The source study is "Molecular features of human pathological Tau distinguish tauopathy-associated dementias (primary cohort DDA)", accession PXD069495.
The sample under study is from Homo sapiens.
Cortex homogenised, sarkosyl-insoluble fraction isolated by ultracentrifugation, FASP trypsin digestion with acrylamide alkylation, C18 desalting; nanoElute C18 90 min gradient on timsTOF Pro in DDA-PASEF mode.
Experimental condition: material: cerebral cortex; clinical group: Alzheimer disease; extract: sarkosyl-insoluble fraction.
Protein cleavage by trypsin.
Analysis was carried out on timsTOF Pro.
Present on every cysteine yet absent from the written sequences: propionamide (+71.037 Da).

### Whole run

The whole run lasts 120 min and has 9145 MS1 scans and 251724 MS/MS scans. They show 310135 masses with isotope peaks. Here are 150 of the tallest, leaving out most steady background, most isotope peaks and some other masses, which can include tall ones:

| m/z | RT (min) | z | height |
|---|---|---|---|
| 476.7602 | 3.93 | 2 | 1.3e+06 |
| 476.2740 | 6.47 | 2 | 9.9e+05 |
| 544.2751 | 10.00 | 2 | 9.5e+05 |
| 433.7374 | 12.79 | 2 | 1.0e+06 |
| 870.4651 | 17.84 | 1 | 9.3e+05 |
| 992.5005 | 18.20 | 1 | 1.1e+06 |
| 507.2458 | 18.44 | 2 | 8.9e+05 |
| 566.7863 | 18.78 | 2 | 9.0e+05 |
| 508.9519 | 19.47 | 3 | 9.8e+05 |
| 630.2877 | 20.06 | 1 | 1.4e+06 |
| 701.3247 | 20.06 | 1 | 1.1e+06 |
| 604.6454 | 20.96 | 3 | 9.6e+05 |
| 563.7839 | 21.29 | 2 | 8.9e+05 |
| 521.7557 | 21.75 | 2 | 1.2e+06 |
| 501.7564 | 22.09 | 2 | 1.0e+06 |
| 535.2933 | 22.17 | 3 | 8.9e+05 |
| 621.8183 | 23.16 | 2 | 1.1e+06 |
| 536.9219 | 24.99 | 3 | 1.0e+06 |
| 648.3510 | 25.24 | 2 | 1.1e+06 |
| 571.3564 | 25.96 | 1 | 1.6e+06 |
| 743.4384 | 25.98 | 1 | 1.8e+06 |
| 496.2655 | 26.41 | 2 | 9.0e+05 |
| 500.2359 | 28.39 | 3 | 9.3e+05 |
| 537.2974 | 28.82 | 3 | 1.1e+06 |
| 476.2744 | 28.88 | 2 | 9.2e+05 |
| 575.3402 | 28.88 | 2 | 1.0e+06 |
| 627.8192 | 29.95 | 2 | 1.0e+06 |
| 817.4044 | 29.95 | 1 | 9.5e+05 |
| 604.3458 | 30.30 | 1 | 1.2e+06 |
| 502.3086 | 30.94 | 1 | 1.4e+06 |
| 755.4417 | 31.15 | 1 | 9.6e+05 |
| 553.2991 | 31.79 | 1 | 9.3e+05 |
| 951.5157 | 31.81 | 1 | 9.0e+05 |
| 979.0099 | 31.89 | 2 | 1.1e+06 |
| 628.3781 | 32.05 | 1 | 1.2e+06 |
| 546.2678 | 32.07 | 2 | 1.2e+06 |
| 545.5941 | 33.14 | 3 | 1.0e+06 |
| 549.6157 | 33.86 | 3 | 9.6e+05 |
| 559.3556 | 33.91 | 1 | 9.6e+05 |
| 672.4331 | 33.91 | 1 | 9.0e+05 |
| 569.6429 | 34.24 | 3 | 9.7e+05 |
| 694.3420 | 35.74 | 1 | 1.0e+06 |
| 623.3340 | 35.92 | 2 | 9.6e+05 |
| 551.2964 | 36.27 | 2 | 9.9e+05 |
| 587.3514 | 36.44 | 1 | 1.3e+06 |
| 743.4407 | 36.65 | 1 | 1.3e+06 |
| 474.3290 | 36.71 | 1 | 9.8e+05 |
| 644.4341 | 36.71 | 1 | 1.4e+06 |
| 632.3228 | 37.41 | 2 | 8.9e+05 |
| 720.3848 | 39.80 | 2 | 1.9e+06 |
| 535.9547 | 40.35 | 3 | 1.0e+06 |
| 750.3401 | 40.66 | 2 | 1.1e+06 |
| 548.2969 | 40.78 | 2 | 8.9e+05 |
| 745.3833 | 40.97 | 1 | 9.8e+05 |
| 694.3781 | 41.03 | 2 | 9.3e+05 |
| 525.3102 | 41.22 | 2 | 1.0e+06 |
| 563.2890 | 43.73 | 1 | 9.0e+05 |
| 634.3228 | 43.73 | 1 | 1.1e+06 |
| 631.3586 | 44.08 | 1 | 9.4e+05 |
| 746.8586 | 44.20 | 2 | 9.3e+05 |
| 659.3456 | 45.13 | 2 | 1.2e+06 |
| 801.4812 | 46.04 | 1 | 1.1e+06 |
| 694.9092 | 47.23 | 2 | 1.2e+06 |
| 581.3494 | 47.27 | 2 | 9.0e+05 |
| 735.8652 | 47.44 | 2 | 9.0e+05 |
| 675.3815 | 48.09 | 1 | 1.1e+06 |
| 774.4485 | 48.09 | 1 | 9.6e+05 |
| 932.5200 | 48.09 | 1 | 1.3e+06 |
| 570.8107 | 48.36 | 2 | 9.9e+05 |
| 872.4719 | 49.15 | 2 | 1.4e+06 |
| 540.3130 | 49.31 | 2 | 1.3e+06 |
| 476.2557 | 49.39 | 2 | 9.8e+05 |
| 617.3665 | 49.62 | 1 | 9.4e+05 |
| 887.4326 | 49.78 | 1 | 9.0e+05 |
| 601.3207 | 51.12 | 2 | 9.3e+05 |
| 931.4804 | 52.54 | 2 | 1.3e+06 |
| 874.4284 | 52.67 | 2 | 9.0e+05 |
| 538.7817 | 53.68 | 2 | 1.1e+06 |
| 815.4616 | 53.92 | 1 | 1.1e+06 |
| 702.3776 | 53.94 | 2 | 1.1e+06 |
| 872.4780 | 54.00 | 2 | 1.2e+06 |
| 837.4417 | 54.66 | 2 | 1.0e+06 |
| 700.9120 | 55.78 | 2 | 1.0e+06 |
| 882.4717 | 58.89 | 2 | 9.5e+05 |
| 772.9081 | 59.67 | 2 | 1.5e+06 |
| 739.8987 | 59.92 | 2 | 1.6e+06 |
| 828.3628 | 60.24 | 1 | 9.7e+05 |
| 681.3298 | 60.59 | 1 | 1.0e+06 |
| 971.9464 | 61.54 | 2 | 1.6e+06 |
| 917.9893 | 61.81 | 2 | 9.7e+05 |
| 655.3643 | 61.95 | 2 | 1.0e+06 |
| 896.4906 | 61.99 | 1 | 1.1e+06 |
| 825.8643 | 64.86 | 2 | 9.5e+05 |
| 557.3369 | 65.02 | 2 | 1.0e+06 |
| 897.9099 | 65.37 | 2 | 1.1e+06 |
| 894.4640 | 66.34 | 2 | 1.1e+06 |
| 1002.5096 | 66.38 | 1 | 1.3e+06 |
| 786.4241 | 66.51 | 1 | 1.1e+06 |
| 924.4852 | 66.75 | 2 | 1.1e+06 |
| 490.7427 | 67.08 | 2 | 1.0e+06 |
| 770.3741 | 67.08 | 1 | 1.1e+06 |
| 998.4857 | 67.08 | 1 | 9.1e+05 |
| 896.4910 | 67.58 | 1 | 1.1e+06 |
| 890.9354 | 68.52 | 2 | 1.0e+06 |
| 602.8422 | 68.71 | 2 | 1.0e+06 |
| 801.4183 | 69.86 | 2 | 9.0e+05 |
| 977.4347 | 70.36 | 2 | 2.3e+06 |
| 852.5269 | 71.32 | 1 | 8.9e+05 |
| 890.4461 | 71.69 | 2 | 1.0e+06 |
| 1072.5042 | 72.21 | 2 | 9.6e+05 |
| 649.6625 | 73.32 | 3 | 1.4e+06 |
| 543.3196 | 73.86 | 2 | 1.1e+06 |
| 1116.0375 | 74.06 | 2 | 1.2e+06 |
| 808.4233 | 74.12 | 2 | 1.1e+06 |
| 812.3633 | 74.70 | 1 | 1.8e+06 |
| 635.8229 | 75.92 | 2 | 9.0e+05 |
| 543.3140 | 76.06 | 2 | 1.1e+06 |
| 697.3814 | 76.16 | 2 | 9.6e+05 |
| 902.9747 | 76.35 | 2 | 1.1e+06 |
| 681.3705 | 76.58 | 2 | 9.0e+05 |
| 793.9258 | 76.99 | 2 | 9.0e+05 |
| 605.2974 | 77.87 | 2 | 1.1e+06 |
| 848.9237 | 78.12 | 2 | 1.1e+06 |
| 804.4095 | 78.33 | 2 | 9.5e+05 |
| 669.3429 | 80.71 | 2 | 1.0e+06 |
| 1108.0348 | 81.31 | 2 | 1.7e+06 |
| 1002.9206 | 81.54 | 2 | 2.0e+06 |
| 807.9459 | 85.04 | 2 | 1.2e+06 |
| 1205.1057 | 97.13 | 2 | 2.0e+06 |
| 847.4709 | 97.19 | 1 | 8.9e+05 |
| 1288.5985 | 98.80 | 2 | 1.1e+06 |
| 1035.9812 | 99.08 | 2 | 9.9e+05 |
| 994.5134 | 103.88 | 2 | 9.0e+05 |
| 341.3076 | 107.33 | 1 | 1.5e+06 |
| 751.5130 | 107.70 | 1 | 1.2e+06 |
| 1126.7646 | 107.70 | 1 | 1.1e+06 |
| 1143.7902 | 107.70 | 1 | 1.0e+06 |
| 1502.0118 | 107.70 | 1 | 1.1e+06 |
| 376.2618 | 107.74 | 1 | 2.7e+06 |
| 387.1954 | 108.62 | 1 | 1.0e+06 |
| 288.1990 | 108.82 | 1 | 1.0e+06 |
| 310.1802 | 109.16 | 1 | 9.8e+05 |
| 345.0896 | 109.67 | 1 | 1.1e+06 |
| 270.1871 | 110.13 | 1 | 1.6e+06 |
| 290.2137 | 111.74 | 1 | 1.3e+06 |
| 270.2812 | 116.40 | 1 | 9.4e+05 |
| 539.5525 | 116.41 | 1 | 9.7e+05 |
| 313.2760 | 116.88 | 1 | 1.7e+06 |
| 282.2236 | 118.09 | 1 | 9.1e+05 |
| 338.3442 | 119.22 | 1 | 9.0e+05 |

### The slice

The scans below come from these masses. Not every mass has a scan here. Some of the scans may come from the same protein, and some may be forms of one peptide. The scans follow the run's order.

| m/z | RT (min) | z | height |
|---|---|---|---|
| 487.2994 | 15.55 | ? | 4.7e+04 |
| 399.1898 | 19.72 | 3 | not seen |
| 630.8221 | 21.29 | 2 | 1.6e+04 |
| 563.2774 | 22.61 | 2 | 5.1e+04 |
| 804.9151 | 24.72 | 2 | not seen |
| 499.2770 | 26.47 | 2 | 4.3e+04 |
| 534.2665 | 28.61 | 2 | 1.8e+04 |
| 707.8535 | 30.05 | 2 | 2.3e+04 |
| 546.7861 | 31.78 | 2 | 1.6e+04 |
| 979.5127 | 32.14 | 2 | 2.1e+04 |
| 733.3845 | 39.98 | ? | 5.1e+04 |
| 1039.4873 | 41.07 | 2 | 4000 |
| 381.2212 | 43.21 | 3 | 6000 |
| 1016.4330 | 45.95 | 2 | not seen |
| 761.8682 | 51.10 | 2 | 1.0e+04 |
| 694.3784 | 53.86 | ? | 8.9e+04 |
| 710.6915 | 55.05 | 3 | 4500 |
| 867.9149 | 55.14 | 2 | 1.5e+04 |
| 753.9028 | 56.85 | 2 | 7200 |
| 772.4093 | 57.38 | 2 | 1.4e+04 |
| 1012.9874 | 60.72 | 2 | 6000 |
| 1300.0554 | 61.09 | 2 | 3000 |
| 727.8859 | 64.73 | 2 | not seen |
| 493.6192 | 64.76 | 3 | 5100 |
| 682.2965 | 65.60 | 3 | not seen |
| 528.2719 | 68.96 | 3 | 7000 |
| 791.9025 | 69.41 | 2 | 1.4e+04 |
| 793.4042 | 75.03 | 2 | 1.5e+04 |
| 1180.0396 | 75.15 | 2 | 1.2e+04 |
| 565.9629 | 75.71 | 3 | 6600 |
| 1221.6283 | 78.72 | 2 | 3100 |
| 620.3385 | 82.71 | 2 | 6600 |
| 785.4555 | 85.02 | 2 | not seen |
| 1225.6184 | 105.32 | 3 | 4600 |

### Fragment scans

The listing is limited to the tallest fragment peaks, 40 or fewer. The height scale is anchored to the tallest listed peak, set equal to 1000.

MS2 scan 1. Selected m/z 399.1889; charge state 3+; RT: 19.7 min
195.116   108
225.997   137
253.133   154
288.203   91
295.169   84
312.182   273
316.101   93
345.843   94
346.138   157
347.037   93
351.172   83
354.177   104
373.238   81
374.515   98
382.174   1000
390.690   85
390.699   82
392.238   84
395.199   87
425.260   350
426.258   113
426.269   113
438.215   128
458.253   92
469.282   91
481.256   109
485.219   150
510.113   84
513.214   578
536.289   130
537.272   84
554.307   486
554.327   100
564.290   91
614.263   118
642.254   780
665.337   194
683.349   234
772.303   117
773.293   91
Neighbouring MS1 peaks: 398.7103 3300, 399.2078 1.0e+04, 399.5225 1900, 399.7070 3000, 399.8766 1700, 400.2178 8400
Best candidate: QAAE[-18.0106]MEELHR [favoured]; alternatively QAAEME[-18.0106]ELHR [outside chance]
The peaks do not settle the modification site.
From: Protein bassoon (BSN, Q9UPA5) (or a close relative)
Fragment annotation (best match): 382.174 is b4, 642.254 is b6, 513.214 is b5, 554.307 is y4, 425.260 is y3, 312.182 is y2, 683.349 is y5, 665.337 is y5-H2O, 253.133 is b3-H2O, 485.219 is a5, 614.263 is a6, 354.177 is a4

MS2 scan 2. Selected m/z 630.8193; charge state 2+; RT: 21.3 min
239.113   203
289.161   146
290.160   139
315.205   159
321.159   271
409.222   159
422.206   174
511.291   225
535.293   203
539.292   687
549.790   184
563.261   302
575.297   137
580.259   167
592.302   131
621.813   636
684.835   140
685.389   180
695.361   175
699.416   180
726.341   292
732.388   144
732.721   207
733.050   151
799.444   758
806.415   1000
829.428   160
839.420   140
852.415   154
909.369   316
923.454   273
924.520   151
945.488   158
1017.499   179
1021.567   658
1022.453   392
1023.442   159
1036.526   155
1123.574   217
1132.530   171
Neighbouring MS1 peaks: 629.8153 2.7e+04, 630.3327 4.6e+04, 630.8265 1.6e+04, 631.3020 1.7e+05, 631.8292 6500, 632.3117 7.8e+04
Best candidate: HSLASTELTCK [secure]
From: Netrin receptor UNC5B (UNC5B, Q8IZJ1)
Fragment annotation: 621.813 is precursor-H2O++, 726.341 is b7, 923.454 is y8, 321.159 is y2, 1123.574 is y10, 535.293 is y4, 422.206 is y3, 409.222 is b4, 1036.526 is y9, 852.415 is y7, 839.420 is b8

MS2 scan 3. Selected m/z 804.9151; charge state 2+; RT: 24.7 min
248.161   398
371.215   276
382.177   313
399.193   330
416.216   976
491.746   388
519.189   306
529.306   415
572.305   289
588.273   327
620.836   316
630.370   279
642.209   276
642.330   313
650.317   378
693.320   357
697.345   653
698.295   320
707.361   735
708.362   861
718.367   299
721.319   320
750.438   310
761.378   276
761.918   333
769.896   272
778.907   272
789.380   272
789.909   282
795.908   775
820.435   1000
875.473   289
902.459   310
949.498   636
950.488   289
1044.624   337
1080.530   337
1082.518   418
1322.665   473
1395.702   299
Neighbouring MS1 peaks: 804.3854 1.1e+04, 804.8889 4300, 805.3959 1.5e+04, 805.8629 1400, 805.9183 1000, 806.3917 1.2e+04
Best candidate: SKAELMEISEDKTK [secure]
From: Lupus La protein (SSB, P05455)
Fragment annotation: 820.435 is y7, 416.216 is b4, 795.908 is precursor-H2O++, 707.361 is y6, 697.345 is y12++, 949.498 is y8, 1322.665 is y11, 529.306 is b5, 248.161 is y2, 1080.530 is y9, 399.193 is b4-NH3, 642.330 is b6-H2O, 902.459 is b8, 789.380 is b7

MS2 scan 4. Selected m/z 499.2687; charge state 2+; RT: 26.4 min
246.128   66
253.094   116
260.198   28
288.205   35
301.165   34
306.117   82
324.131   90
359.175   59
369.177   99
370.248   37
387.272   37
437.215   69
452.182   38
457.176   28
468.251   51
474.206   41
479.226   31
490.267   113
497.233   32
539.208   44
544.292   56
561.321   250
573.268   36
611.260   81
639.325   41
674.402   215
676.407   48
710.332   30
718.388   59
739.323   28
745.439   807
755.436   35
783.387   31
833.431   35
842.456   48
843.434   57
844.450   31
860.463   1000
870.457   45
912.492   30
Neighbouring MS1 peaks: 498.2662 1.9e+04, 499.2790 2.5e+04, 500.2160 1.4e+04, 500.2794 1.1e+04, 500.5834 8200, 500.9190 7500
Best candidate: HDALCVIR [secure]
From: T-complex protein 1 subunit epsilon (CCT5, P48643) (or a close relative)
Fragment annotation: 860.463 is y7, 745.439 is y6, 561.321 is y4, 674.402 is y5, 253.094 is b2, 490.267 is precursor-H2O++, 324.131 is b3, 306.117 is b3-H2O, 611.260 is b5, 437.215 is b4, 359.175 is internal-ALC, 843.434 is y7-NH3, 544.292 is y4-NH3, 842.456 is y7-H2O, 474.206 is internal-DALC, 370.248 is y3-NH3, 387.272 is y3, 288.205 is y2, 710.332 is b6

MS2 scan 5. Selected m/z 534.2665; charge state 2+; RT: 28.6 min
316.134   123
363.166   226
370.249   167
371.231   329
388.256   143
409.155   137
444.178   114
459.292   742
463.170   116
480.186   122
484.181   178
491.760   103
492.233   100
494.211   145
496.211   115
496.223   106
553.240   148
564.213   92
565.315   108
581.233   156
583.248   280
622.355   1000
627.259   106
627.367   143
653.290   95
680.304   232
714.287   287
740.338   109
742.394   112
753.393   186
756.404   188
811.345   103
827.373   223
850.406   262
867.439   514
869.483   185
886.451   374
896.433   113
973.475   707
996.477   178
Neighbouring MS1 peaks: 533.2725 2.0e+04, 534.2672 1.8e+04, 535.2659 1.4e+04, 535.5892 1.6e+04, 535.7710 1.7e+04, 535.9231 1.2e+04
Best candidate: AENMYAQIK [secure]
From: Microtubule-actin cross-linking factor 1, isoforms 1/2/3/4/5 (MACF1, Q9UPN3)
Fragment annotation: 622.355 is y5, 459.292 is y4, 867.439 is y7, 371.231 is y3-NH3, 850.406 is y7-NH3, 363.166 is internal-YAQ, 753.393 is y6, 996.477 is y8, 388.256 is y3, 409.155 is internal-NMY

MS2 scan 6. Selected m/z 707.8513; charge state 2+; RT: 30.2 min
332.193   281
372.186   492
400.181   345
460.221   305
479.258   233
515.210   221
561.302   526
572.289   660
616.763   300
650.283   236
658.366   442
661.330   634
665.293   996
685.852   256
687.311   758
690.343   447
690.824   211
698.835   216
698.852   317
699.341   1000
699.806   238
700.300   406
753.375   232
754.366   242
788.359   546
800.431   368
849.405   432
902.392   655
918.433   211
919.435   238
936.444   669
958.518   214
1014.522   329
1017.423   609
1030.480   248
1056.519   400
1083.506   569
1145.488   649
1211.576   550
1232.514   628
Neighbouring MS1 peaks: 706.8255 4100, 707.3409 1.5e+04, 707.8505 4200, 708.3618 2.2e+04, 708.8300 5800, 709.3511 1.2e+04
Best candidate: REVFESTSFQGK [secure]
From: F-box only protein 41 (FBXO41, Q8TF61)
Fragment annotation: 699.341 is precursor-NH3++, 936.444 is b8, 661.330 is b5, 1083.506 is b9, 1211.576 is b10, 849.405 is b7, 698.852 is precursor-H2O++, 332.193 is y3, 1030.480 is y9, 754.366 is y7, 919.435 is b8-H2O 13C, 479.258 is y4, 918.433 is b8-H2O

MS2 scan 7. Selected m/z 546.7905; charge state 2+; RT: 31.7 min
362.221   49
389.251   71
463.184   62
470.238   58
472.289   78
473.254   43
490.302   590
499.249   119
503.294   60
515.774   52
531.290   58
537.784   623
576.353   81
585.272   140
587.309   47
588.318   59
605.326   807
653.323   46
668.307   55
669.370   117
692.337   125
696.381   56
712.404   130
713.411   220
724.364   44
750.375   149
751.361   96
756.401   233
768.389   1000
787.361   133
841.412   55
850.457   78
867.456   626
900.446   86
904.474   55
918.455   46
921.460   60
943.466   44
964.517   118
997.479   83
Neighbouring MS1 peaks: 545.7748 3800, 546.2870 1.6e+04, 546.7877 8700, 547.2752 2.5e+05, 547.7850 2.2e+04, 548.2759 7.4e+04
Best candidate: QPVYDTTIR [secure]
From: Microtubule-actin cross-linking factor 1, isoforms 1/2/3/4/5 (MACF1, Q9UPN3)
Fragment annotation: 768.389 is y6, 605.326 is y5, 867.456 is y7, 537.784 is precursor-H2O++, 490.302 is y4, 750.375 is y6-H2O, 585.272 is b5-H2O, 787.361 is b7-H2O, 964.517 is y8, 751.361 is y6-NH3, 900.446 is b8-H2O, 472.289 is y4-H2O, 389.251 is y3, 470.238 is b4-H2O, 587.309 is y5-H2O, 918.455 is b8

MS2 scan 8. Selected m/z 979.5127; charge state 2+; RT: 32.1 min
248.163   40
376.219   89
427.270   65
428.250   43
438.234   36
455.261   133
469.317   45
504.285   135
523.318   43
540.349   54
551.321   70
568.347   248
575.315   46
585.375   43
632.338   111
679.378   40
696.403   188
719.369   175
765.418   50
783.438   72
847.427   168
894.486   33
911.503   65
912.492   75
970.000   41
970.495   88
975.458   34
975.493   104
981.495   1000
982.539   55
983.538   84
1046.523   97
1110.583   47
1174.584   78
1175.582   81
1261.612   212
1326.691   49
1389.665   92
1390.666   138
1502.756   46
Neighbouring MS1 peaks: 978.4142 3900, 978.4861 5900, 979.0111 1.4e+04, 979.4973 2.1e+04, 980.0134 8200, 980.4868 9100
Best candidate: no peptide assigned
Some peaks fit a peptide that may have been co-isolated: AAAQLLQSQAQQSGAQQTK/2 at m/z 979.01, with 376.219 is y3, 455.261 is b5, 568.347 is b6, 575.315 is y5, 632.338 is y6, 696.403 is b7, 719.369 is y7, 783.438 is b8, 847.427 is y8, 1046.523 is y10, 1110.583 is b11, 1174.584 is y11, 1261.612 is y12, 1389.665 is y13, 1502.756 is y14

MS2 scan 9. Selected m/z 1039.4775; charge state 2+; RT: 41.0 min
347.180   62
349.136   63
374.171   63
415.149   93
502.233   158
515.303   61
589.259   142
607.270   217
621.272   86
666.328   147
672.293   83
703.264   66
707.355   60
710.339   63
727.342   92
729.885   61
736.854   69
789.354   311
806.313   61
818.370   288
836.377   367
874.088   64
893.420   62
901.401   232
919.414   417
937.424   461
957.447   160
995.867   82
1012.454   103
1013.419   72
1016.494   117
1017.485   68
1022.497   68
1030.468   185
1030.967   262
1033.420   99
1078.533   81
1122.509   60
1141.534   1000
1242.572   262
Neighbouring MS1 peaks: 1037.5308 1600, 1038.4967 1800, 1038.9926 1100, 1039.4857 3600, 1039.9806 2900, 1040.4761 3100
Best candidate: ATAEFSTQTPSPAPASDM[+15.9949]PR [probable]
From: Protein bassoon (BSN, Q9UPA5)
Fragment annotation: 1141.534 is y11, 937.424 is b9, 919.414 is b9-H2O, 836.377 is b8, 789.354 is y7, 818.370 is b8-H2O, 1242.572 is y12, 1030.967 is precursor-NH3++, 607.270 is b6, 1030.468 is precursor-H2O++, 957.447 is y9, 502.233 is b5-H2O, 589.259 is b6-H2O, 727.342 is y14-H2O++, 621.272 is y5

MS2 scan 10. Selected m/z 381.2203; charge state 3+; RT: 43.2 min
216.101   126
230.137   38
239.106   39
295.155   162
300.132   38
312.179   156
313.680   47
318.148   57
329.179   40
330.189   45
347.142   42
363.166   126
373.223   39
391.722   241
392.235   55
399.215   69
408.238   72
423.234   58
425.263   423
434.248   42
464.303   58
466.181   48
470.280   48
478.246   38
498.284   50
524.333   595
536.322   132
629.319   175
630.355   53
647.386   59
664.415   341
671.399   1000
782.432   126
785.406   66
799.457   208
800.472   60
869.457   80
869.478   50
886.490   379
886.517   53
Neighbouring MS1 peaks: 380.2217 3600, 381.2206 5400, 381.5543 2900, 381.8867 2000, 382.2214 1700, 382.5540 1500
Best candidate: AALSQFVIHR [secure]
From: Probable phospholipid-transporting ATPase IIA (ATP9A, O75110)
Fragment annotation: 671.399 is y5, 524.333 is y4, 425.263 is y3, 886.490 is y7, 391.722 is y6-NH3++, 799.457 is y6, 295.155 is y2-NH3, 312.179 is y2, 363.166 is internal-SQF, 782.432 is y6-NH3, 869.457 is y7-NH3, 408.238 is y3-NH3

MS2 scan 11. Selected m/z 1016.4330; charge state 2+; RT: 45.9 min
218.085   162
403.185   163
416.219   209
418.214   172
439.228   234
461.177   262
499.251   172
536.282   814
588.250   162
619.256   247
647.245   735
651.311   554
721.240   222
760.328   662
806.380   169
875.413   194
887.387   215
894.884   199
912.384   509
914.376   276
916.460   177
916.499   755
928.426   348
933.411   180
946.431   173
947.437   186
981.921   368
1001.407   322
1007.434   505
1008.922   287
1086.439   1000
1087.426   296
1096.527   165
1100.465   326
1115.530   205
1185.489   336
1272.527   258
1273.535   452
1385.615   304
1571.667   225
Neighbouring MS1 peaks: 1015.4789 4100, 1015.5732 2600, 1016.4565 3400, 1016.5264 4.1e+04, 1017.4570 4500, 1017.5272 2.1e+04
Best candidate: ACSQGELSVCSCDPYTR [secure]
From: Protein Wnt-2b (WNT2B, Q93097)
Fragment annotation: 1086.439 is y8, 536.282 is y4, 647.245 is b6, 760.328 is b7, 651.311 is y5, 912.384 is y7, 1007.434 is precursor-H2O++, 928.426 is b9-H2O, 1185.489 is y9, 1385.615 is y11, 461.177 is b4, 1272.527 is y10, 439.228 is y3, 1571.667 is y13, 947.437 is b9 13C, 946.431 is b9

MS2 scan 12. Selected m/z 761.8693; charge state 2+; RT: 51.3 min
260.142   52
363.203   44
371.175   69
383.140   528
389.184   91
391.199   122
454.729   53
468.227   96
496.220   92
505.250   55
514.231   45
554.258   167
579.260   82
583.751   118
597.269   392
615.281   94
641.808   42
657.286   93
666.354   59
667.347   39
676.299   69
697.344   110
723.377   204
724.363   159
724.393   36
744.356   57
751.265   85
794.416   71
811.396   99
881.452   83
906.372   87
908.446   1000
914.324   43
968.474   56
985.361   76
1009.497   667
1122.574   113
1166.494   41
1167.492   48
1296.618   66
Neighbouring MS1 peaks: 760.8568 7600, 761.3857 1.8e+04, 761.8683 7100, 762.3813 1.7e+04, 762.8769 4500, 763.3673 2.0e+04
Best candidate: EPCITPSGITYDR [secure]
From: E3 ubiquitin-protein ligase CHIP (STUB1, Q9UNE7)
Fragment annotation: 908.446 is y8, 1009.497 is y9, 383.140 is b3-H2O, 597.269 is b5-H2O, 554.258 is y4, 724.363 is y6, 1122.574 is y10, 697.344 is y12++, 811.396 is y7, 615.281 is b5, 496.220 is b4-H2O, 389.184 is internal-CIT, 371.175 is internal-CIT-H2O, 1296.618 is y11, 505.250 is y9++, 454.729 is y8++, 514.231 is b4, 667.347 is y5

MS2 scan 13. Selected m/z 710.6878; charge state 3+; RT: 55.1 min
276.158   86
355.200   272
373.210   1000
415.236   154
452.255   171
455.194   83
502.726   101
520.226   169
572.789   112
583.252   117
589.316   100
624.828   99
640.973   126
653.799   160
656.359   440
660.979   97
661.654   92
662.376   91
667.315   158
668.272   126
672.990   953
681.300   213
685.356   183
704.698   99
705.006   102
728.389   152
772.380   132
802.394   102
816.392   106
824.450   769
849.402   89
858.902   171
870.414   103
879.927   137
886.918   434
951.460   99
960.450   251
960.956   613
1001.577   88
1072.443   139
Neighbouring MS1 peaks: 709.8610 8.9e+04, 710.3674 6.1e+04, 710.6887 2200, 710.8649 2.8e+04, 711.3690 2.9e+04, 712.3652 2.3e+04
Best candidate: LPFGSSCTGTFHPAPSVPEK [probable]
From: Protein bassoon (BSN, Q9UPA5)
Fragment annotation: 373.210 is y3, 672.990 is y19+++, 824.450 is y8, 656.359 is y6, 886.918 is y17++, 355.200 is y3-H2O, 960.450 is y18++, 452.255 is internal-PAPSV, 653.799 is b12++, 415.236 is b4, 870.414 is b17-H2O++, 705.006 is precursor-NH3+++, 624.828 is y12-H2O++, 951.460 is y18-H2O++, 849.402 is y16-H2O++, 276.158 is y2

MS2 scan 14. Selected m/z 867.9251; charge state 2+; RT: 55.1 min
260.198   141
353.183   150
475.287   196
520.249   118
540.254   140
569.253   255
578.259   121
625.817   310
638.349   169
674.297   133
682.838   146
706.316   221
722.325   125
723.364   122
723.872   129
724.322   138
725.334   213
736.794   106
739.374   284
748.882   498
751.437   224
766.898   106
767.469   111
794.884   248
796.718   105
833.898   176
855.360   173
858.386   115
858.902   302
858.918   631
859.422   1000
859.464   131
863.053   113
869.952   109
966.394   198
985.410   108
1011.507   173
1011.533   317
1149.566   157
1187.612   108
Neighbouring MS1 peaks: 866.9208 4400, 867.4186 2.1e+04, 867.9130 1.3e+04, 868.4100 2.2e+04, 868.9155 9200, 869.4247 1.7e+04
Best candidate: EQLDTHMELYSQLK [secure]
From: Microtubule-actin cross-linking factor 1, isoforms 1/2/3/4/5 (MACF1, Q9UPN3)
Fragment annotation: 859.422 is precursor-NH3++, 858.918 is precursor-H2O++, 739.374 is y12++, 569.253 is b5-H2O, 794.884 is b13++, 751.437 is y6, 706.316 is b6-H2O, 966.394 is b8-H2O, 475.287 is y4, 855.360 is b7, 1011.507 is y8, 638.349 is y5, 353.183 is b3-H2O, 682.838 is y11++, 260.198 is y2, 540.254 is b9-H2O++, 724.322 is b6, 674.297 is b11++

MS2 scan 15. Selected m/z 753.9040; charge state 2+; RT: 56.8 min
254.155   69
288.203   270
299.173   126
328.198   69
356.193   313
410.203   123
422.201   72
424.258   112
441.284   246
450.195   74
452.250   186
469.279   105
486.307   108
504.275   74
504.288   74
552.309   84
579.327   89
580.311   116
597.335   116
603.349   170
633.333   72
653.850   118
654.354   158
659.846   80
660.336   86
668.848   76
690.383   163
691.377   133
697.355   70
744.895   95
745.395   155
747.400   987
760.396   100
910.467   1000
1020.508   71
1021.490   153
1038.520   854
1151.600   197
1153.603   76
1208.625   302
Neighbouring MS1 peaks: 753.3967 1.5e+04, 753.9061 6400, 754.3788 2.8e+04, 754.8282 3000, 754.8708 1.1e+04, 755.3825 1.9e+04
Best candidate: LGQGLQYGSVTDLR [secure]
From: Protein bassoon (BSN, Q9UPA5)
Fragment annotation: 910.467 is y8, 747.400 is y7, 1038.520 is y9, 356.193 is b4, 1208.625 is y11, 288.203 is y2, 441.284 is a5, 1151.600 is y10, 452.250 is b5-NH3, 603.349 is y5, 690.383 is y6, 745.395 is precursor-NH3++, 1021.490 is y9-NH3, 299.173 is b3, 597.335 is b6, 580.311 is b6-NH3, 469.279 is b5, 760.396 is b7, 744.895 is precursor-H2O++, 579.327 is b6-H2O, 660.336 is y12-NH3++, 659.846 is y12-H2O++, 668.848 is y12++, 504.275 is y4, 1020.508 is y9-H2O, 697.355 is y13++, 328.198 is a4

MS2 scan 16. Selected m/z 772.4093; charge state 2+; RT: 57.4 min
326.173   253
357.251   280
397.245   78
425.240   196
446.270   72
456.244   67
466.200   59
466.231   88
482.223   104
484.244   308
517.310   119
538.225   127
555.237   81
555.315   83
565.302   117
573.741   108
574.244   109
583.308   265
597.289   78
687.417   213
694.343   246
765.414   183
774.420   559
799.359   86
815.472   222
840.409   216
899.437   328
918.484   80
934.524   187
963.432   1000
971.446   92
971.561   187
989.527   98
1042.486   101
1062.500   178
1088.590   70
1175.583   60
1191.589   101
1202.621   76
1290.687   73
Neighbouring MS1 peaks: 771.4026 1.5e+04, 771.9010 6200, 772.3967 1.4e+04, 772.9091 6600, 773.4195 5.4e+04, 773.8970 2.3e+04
Best candidate: GVGGAGCGVQGLASLAR [probable]
From: F-box only protein 41 (FBXO41, Q8TF61)
Fragment annotation: 815.472 is y8, 687.417 is y7, 971.561 is y10, 517.310 is y5, 555.237 is b7-H2O, 1202.621 is y12, 446.270 is y4

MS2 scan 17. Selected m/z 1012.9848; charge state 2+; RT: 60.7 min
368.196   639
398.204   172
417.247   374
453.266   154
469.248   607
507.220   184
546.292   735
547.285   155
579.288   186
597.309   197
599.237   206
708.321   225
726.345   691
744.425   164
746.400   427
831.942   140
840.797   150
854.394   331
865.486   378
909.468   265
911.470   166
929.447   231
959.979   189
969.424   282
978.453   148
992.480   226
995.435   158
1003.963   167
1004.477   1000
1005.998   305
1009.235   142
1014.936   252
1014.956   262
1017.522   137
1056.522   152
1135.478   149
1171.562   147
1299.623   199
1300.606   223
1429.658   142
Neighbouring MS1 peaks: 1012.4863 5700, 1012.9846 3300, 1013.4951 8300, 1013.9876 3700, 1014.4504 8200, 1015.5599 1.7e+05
Best candidate: APQATQEQDFYTVELER [secure]
From: Membrane-associated guanylate kinase, WW and PDZ domain-containing protein 1 (MAGI1, Q96QZ7)
Fragment annotation: 1004.477 is precursor-NH3++, 546.292 is y4, 726.345 is b7, 368.196 is b4, 469.248 is b5, 746.400 is y6, 417.247 is y3, 854.394 is b8, 969.424 is b9, 909.468 is y7, 708.321 is b7-H2O, 1299.623 is y10, 597.309 is b6, 579.288 is b6-H2O, 398.204 is internal-PQAT, 1003.963 is precursor-H2O++, 1056.522 is y8, 1171.562 is y9

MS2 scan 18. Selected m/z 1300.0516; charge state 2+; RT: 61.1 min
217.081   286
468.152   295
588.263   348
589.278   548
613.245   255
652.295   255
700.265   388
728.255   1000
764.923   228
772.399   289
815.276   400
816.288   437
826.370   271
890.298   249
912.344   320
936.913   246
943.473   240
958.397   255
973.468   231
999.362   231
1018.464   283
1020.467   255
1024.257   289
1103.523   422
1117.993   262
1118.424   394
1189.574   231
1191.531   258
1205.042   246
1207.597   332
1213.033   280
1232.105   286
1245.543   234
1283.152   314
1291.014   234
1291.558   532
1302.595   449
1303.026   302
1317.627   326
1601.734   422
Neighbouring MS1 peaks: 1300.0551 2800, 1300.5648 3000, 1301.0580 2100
Best candidate: SSCSEYSPSPSLDSEAEALDGGPSR [probable]
From: Protein bassoon (BSN, Q9UPA5)
Fragment annotation: 728.255 is b6, 1291.558 is precursor-NH3++, 815.276 is b7, 700.265 is a6, 588.263 is y6, 912.344 is b8, 772.399 is y8, 1213.033 is y23++, 652.295 is y13++, 999.362 is b9

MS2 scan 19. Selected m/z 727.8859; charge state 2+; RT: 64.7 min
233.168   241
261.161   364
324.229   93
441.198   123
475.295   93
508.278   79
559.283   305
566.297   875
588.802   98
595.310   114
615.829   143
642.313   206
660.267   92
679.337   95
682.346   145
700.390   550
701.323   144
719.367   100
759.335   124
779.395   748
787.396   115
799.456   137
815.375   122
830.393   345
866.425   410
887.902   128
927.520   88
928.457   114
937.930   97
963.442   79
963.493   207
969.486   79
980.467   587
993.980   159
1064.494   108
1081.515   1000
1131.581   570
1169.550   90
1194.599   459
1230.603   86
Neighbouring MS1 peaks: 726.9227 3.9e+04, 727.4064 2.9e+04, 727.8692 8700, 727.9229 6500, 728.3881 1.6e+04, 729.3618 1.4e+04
Best candidate: FLITNSPSSFVDK [secure]
From: 5'-nucleotidase domain-containing protein 3 (NT5DC3, Q86UY8)
Fragment annotation: 1081.515 is y10, 779.395 is y7, 980.467 is y9, 1194.599 is y11, 866.425 is y8, 261.161 is b2, 233.168 is a2, 682.346 is y6, 595.310 is y5, 1064.494 is y10-NH3, 719.367 is precursor-NH3++, 588.802 is y11-H2O++, 475.295 is b4, 963.442 is y9-NH3, 508.278 is y4

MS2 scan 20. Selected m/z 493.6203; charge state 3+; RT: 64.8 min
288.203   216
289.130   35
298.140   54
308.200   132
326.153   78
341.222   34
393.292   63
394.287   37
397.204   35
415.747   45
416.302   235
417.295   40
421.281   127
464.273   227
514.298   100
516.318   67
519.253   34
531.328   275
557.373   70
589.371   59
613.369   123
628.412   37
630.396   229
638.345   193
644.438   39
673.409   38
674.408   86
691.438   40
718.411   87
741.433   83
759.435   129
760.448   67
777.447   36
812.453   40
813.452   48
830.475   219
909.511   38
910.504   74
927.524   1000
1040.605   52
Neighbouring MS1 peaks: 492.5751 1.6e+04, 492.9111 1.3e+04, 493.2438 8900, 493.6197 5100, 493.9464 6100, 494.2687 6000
Best candidate: MPPLIPAEVDKIR [secure]
From: Microtubule-actin cross-linking factor 1, isoforms 1/2/3/4/5 (MACF1, Q9UPN3)
Fragment annotation: 927.524 is y8, 531.328 is y4, 416.302 is y3, 630.396 is y5, 464.273 is y8++, 830.475 is y7, 288.203 is y2, 308.200 is internal-PPL, 759.435 is y6, 421.281 is internal-PPLI, 613.369 is y5-NH3, 514.298 is y4-NH3, 674.408 is y12++, 741.433 is y6-H2O, 326.153 is b3, 910.504 is y8-NH3, 589.371 is internal-PPLIPA, 298.140 is internal-PAE, 1040.605 is y9, 813.452 is y7-NH3, 415.747 is y7++, 812.453 is y7-H2O, 909.511 is y8-H2O

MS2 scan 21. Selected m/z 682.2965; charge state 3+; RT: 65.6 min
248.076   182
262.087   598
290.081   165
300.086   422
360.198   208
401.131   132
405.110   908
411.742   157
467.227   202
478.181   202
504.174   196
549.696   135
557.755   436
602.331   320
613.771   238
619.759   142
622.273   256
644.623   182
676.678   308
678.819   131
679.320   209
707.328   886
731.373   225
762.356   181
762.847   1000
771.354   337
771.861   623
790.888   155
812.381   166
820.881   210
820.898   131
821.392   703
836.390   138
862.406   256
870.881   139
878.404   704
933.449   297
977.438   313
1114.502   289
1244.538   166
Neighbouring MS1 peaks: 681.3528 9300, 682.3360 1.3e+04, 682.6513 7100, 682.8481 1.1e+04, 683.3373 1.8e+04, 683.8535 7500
Best candidate: DCDVQGLEHDMEEINAR [secure]
From: Microtubule-actin cross-linking factor 1, isoforms 1/2/3/4/5 (MACF1, Q9UPN3)
Fragment annotation: 762.847 is y13-NH3++, 405.110 is b3, 707.328 is y12++, 878.404 is y15++, 771.861 is y13++ 13C, 262.087 is a2, 557.755 is y9++, 771.354 is y13++, 602.331 is y5, 977.438 is y8, 1114.502 is y9, 622.273 is y10++, 862.406 is y7, 613.771 is y10-NH3++, 731.373 is y6, 820.881 is y14++, 679.320 is y11++ 13C, 360.198 is y3, 504.174 is b4, 762.356 is y13-H2O++, 812.381 is y14-NH3++, 290.081 is b2, 678.819 is y11++

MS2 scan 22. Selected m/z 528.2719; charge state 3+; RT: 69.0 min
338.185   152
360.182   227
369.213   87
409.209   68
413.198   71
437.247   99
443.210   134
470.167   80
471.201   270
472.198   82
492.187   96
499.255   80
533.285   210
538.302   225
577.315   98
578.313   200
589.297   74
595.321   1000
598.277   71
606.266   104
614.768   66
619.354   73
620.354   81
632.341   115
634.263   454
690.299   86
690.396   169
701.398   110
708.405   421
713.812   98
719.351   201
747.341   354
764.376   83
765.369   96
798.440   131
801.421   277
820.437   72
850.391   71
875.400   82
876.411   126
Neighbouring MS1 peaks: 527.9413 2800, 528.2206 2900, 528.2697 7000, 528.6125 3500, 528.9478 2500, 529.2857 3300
Best candidate: DAFHYIQLGTVYR [secure]
From: 5'-nucleotidase domain-containing protein 3 (NT5DC3, Q86UY8)
Fragment annotation: 595.321 is y5, 634.263 is b5, 708.405 is y6, 747.341 is b6, 471.201 is b4, 538.302 is y4, 719.351 is a6, 690.396 is y6-H2O, 338.185 is y2, 606.266 is a5, 437.247 is y3, 577.315 is y5-H2O, 875.400 is b7

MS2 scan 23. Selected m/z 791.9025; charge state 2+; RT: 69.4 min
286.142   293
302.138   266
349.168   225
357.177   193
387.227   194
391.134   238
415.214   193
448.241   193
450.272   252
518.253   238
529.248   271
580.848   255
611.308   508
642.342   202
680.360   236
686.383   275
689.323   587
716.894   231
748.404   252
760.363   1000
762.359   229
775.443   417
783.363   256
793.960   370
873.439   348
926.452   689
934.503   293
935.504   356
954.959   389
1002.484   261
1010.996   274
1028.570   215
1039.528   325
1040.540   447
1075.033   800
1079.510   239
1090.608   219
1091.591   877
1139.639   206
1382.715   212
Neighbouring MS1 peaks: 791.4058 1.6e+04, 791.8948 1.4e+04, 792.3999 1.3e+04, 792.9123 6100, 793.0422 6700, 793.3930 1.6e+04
Best candidate: AETLELSDLYVSDK [secure]
From: EH domain-binding protein 1 (EHBP1, Q8NDI1)
Fragment annotation: 926.452 is y8, 611.308 is y5, 1039.528 is y9, 302.138 is b3, 349.168 is y3, 1382.715 is y12, 387.227 is a4, 415.214 is b4, 448.241 is y4

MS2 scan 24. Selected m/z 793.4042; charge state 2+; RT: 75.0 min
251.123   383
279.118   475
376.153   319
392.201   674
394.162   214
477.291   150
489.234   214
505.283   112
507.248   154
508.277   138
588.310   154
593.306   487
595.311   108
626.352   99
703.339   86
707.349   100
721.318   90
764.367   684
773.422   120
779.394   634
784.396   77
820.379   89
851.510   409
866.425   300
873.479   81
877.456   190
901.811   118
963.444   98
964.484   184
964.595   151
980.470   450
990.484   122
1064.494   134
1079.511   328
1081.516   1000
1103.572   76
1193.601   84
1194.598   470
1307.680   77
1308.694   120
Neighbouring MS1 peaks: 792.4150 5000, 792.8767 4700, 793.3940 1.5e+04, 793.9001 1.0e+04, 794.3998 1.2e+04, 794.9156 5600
Against scan 19, this peptide measures about 131.04 Da heavier. Recurring here: scan 19's y4, y5, y7, y8, y9, y10 and y11. Shifted by that mass: scan 19's b2 to 392.201 (b3 here).
Best candidate: MFLITNSPSSFVDK [secure]
From: 5'-nucleotidase domain-containing protein 3 (NT5DC3, Q86UY8)
Fragment annotation: 1081.516 is y10, 392.201 is b3, 779.394 is y7, 279.118 is b2, 1194.598 is y11, 980.470 is y9, 251.123 is a2, 866.425 is y8, 477.291 is a4, 508.277 is y4, 1064.494 is y10-NH3, 1308.694 is y12 13C, 505.283 is b4, 595.311 is y5, 963.444 is y9-NH3, 1307.680 is y12, 784.396 is precursor-H2O++
Apparently also in the isolation window: LAVEALSSLDGDLAGR/2 at m/z 793.93, with 588.310 is y6, 703.339 is y7, 990.484 is y10, 1103.572 is y11

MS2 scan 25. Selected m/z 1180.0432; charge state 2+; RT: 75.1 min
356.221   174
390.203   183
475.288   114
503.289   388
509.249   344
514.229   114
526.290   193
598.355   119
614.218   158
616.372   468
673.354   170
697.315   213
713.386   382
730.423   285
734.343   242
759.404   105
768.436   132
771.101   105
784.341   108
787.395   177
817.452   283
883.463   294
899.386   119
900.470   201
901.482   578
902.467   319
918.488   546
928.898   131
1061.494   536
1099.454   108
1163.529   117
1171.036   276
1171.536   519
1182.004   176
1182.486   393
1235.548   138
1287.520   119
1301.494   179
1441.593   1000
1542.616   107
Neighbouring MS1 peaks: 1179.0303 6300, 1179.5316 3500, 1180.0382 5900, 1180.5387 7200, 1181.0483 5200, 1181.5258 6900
Best candidate: IELFLNSTPGGGSGMGGSGMGGYGR [probable]
From: Heterogeneous nuclear ribonucleoprotein H3 (HNRNPH3, P31942)
Fragment annotation: 1441.593 is y17, 901.482 is b8-NH3, 918.488 is b8, 1171.536 is precursor-NH3++, 616.372 is b5, 503.289 is b4, 713.386 is b6-NH3, 509.249 is y5, 730.423 is b6, 817.452 is b7, 1171.036 is precursor-H2O++, 697.315 is y7, 900.470 is b8-H2O, 390.203 is internal-ELF, 356.221 is b3, 928.898 is y21++, 598.355 is b5-H2O, 1287.520 is y15, 784.341 is y8, 1542.616 is y18

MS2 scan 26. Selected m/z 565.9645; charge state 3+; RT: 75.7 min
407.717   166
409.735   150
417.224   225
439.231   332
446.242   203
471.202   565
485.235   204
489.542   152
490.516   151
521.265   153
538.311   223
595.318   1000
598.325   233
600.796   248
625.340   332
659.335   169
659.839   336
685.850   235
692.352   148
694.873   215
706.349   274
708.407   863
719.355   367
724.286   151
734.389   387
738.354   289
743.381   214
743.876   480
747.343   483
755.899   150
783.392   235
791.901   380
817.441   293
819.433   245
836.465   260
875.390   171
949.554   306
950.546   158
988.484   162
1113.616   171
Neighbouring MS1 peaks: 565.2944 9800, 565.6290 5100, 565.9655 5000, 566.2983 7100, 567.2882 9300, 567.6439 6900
Relative to scan 22, this peptide measures about 113.08 Da heavier. The peaks in common include that scan's y5 and y6. Moved by the same mass: that scan's b5 to 747.343 (b6 here), b7 to 988.484 (b8 here).
Best candidate: IDAFHYIQLGTVYR [secure]
From: 5'-nucleotidase domain-containing protein 3 (NT5DC3, Q86UY8)
Fragment annotation: 595.318 is y5, 708.407 is y6, 747.343 is b6, 734.389 is y12++, 791.901 is y13++, 625.340 is y10++, 949.554 is y8, 836.465 is y7, 819.433 is y7-NH3, 783.392 is y13-NH3++, 988.484 is b8, 521.265 is y4-NH3

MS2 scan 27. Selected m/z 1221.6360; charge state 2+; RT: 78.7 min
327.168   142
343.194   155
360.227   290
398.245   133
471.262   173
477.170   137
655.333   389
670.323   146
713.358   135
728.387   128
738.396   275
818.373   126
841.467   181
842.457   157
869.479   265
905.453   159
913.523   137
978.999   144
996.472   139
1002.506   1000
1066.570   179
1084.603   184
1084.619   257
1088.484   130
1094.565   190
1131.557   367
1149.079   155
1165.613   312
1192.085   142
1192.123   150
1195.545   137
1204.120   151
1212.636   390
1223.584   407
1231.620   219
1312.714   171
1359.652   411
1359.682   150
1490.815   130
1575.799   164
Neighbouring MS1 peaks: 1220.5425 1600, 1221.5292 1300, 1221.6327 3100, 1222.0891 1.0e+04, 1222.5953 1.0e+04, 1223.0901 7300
Best candidate: IDAVNAETIREVCTKYIYNR [probable]
From: Mitochondrial-processing peptidase subunit beta (PMPCB, O75439)
Fragment annotation: 1212.636 is b11, 1131.557 is y8, 1066.570 is b10-NH3, 1359.682 is y10, 713.358 is b7, 728.387 is y5

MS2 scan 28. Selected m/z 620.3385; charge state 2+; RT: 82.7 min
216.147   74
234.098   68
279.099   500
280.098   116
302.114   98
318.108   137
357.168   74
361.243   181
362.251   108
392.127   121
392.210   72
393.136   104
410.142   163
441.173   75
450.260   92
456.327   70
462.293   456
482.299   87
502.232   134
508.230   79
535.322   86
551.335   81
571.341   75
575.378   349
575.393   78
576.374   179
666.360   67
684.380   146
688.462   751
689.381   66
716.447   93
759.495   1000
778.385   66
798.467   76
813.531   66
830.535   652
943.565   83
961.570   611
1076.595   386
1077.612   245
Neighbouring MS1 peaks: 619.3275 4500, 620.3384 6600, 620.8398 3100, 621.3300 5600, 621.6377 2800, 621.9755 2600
Best candidate: YDMAALLTTIK [secure]
From: Microtubule-actin cross-linking factor 1, isoforms 1/2/3/4/5 (MACF1, Q9UPN3)
Fragment annotation: 759.495 is y7, 688.462 is y6, 830.535 is y8, 961.570 is y9, 279.099 is b2, 462.293 is y4, 1076.595 is y10, 575.378 is y5, 361.243 is y3, 410.142 is b3, 392.127 is b3-H2O, 943.565 is y9-H2O, 778.385 is b7

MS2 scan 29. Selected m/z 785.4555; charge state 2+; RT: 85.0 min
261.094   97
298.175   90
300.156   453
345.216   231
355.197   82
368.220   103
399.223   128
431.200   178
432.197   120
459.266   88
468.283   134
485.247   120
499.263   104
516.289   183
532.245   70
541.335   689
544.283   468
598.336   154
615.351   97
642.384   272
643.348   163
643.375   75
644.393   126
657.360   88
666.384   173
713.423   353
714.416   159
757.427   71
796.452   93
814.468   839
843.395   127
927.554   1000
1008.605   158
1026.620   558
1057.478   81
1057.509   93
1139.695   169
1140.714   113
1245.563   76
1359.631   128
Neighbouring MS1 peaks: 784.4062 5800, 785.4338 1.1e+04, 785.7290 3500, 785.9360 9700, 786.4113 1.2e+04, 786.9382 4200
Best candidate: GLEMLVLTATPVTPK [secure]
From: F-box only protein 41 (FBXO41, Q8TF61)
Fragment annotation: 927.554 is y9, 814.468 is y8, 541.335 is y5, 1026.620 is y10, 544.283 is b5, 300.156 is b3, 713.423 is y7, 642.384 is y6, 345.216 is y3, 516.289 is a5, 431.200 is b4, 1139.695 is y11, 643.348 is b6, 1008.605 is y10-H2O, 399.223 is y8-NH3++, 261.094 is internal-EM, 615.351 is a6, 796.452 is y8-H2O, 298.175 is internal-TPV

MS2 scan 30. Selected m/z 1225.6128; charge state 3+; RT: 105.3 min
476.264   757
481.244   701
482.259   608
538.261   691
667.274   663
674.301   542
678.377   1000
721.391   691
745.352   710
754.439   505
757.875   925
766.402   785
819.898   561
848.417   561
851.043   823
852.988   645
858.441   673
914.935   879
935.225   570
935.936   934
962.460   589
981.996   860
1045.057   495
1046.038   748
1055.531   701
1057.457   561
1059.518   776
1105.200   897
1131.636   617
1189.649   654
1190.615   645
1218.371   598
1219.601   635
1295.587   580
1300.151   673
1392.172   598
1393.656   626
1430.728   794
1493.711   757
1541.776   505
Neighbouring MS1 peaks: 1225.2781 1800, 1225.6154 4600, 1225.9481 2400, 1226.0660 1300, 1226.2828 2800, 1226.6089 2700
Best candidate: GLN[+0.9840]DATTAAEEAEALQWVVGTEVEIINQQLADFK [outside chance]; alternatively GLNDATTAAEEAEALQWVVGTEVEIINQQLADFK at M+1 [outside chance]
A deamidated peptide is hard to tell from a heavier isotope of the unmodified one.
From: Microtubule-actin cross-linking factor 1, isoforms 1/2/3/4/5 (MACF1, Q9UPN3), if the peptide is right
Fragment annotation (best match): 721.391 is y6, 1189.649 is y10, 1219.601 is precursor-H2O+++, 674.301 is b7, 1045.057 is y18++

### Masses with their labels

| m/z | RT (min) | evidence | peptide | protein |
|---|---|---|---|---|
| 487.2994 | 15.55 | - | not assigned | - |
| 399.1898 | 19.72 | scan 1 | QAAE[-18.0106]MEELHR (site uncertain) | BSN (or a close relative) |
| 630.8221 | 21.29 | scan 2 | HSLASTELTCK | UNC5B |
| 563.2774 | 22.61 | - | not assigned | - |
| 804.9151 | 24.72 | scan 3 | SKAELMEISEDKTK | SSB |
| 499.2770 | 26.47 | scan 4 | HDALCVIR | CCT5 (or a close relative) |
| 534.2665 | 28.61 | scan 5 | AENMYAQIK | MACF1 |
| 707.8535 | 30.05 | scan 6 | REVFESTSFQGK | FBXO41 |
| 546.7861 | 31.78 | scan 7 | QPVYDTTIR | MACF1 |
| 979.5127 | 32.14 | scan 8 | not assigned | - |
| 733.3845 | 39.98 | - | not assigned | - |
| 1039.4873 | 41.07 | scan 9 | ATAEFSTQTPSPAPASDM[+15.9949]PR | BSN |
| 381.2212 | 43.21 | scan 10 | AALSQFVIHR | ATP9A |
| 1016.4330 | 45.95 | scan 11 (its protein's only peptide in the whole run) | ACSQGELSVCSCDPYTR | WNT2B (rests on one peptide) |
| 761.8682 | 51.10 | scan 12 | EPCITPSGITYDR | STUB1 |
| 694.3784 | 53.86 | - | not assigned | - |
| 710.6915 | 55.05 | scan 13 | LPFGSSCTGTFHPAPSVPEK | BSN |
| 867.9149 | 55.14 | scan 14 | EQLDTHMELYSQLK | MACF1 |
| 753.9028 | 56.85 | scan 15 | LGQGLQYGSVTDLR | BSN |
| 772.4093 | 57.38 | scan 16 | GVGGAGCGVQGLASLAR | FBXO41 |
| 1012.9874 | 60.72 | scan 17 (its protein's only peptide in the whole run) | APQATQEQDFYTVELER | MAGI1 (rests on one peptide) |
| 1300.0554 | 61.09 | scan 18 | SSCSEYSPSPSLDSEAEALDGGPSR | BSN |
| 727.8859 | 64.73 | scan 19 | FLITNSPSSFVDK | NT5DC3 |
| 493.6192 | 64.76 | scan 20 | MPPLIPAEVDKIR | MACF1 |
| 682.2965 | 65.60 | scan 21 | DCDVQGLEHDMEEINAR | MACF1 |
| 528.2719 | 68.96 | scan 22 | DAFHYIQLGTVYR | NT5DC3 |
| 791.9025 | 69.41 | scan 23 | AETLELSDLYVSDK | EHBP1 |
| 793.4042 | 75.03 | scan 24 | MFLITNSPSSFVDK | NT5DC3 |
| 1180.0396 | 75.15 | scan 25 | IELFLNSTPGGGSGMGGSGMGGYGR | HNRNPH3 |
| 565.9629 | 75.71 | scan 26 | IDAFHYIQLGTVYR | NT5DC3 |
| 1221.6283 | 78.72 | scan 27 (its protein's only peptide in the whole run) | IDAVNAETIREVCTKYIYNR | PMPCB (rests on one peptide) |
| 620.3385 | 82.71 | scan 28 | YDMAALLTTIK | MACF1 |
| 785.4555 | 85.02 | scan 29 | GLEMLVLTATPVTPK | FBXO41 |
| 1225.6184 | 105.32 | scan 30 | GLN[+0.9840]DATTAAEEAEALQWVVGTEVEIINQQLADFK (only a guess) | MACF1, if the peptide is right |

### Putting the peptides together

- Scans 1, 9, 13, 15 and 18: 5 peptides of Protein bassoon (BSN, Q9UPA5). These scans cover residues 1111-1145, 1500-1519, 1907-1926 and 2033-2046 of its 3926 residues. 1 of the peptides could also come from a close relative.
- Scans 5, 7, 14, 20, 21 and 28: 6 peptides of Microtubule-actin cross-linking factor 1, isoforms 1/2/3/4/5 (MACF1, Q9UPN3). These scans cover residues 5308-5324, 5865-5873, 5916-5928, 6011-6021, 6370-6383 and 6605-6613 of its 7388 residues. Scan 30 may belong here too.
- Scans 6, 16 and 29: 3 peptides of F-box only protein 41 (FBXO41, Q8TF61). These scans cover residues 81-92, 749-765 and 796-810 of its 875 residues.
- Scans 19, 22, 24 and 26: 4 peptides of 5'-nucleotidase domain-containing protein 3 (NT5DC3, Q86UY8). These scans cover residues 162-175 and 295-308 of its 548 residues.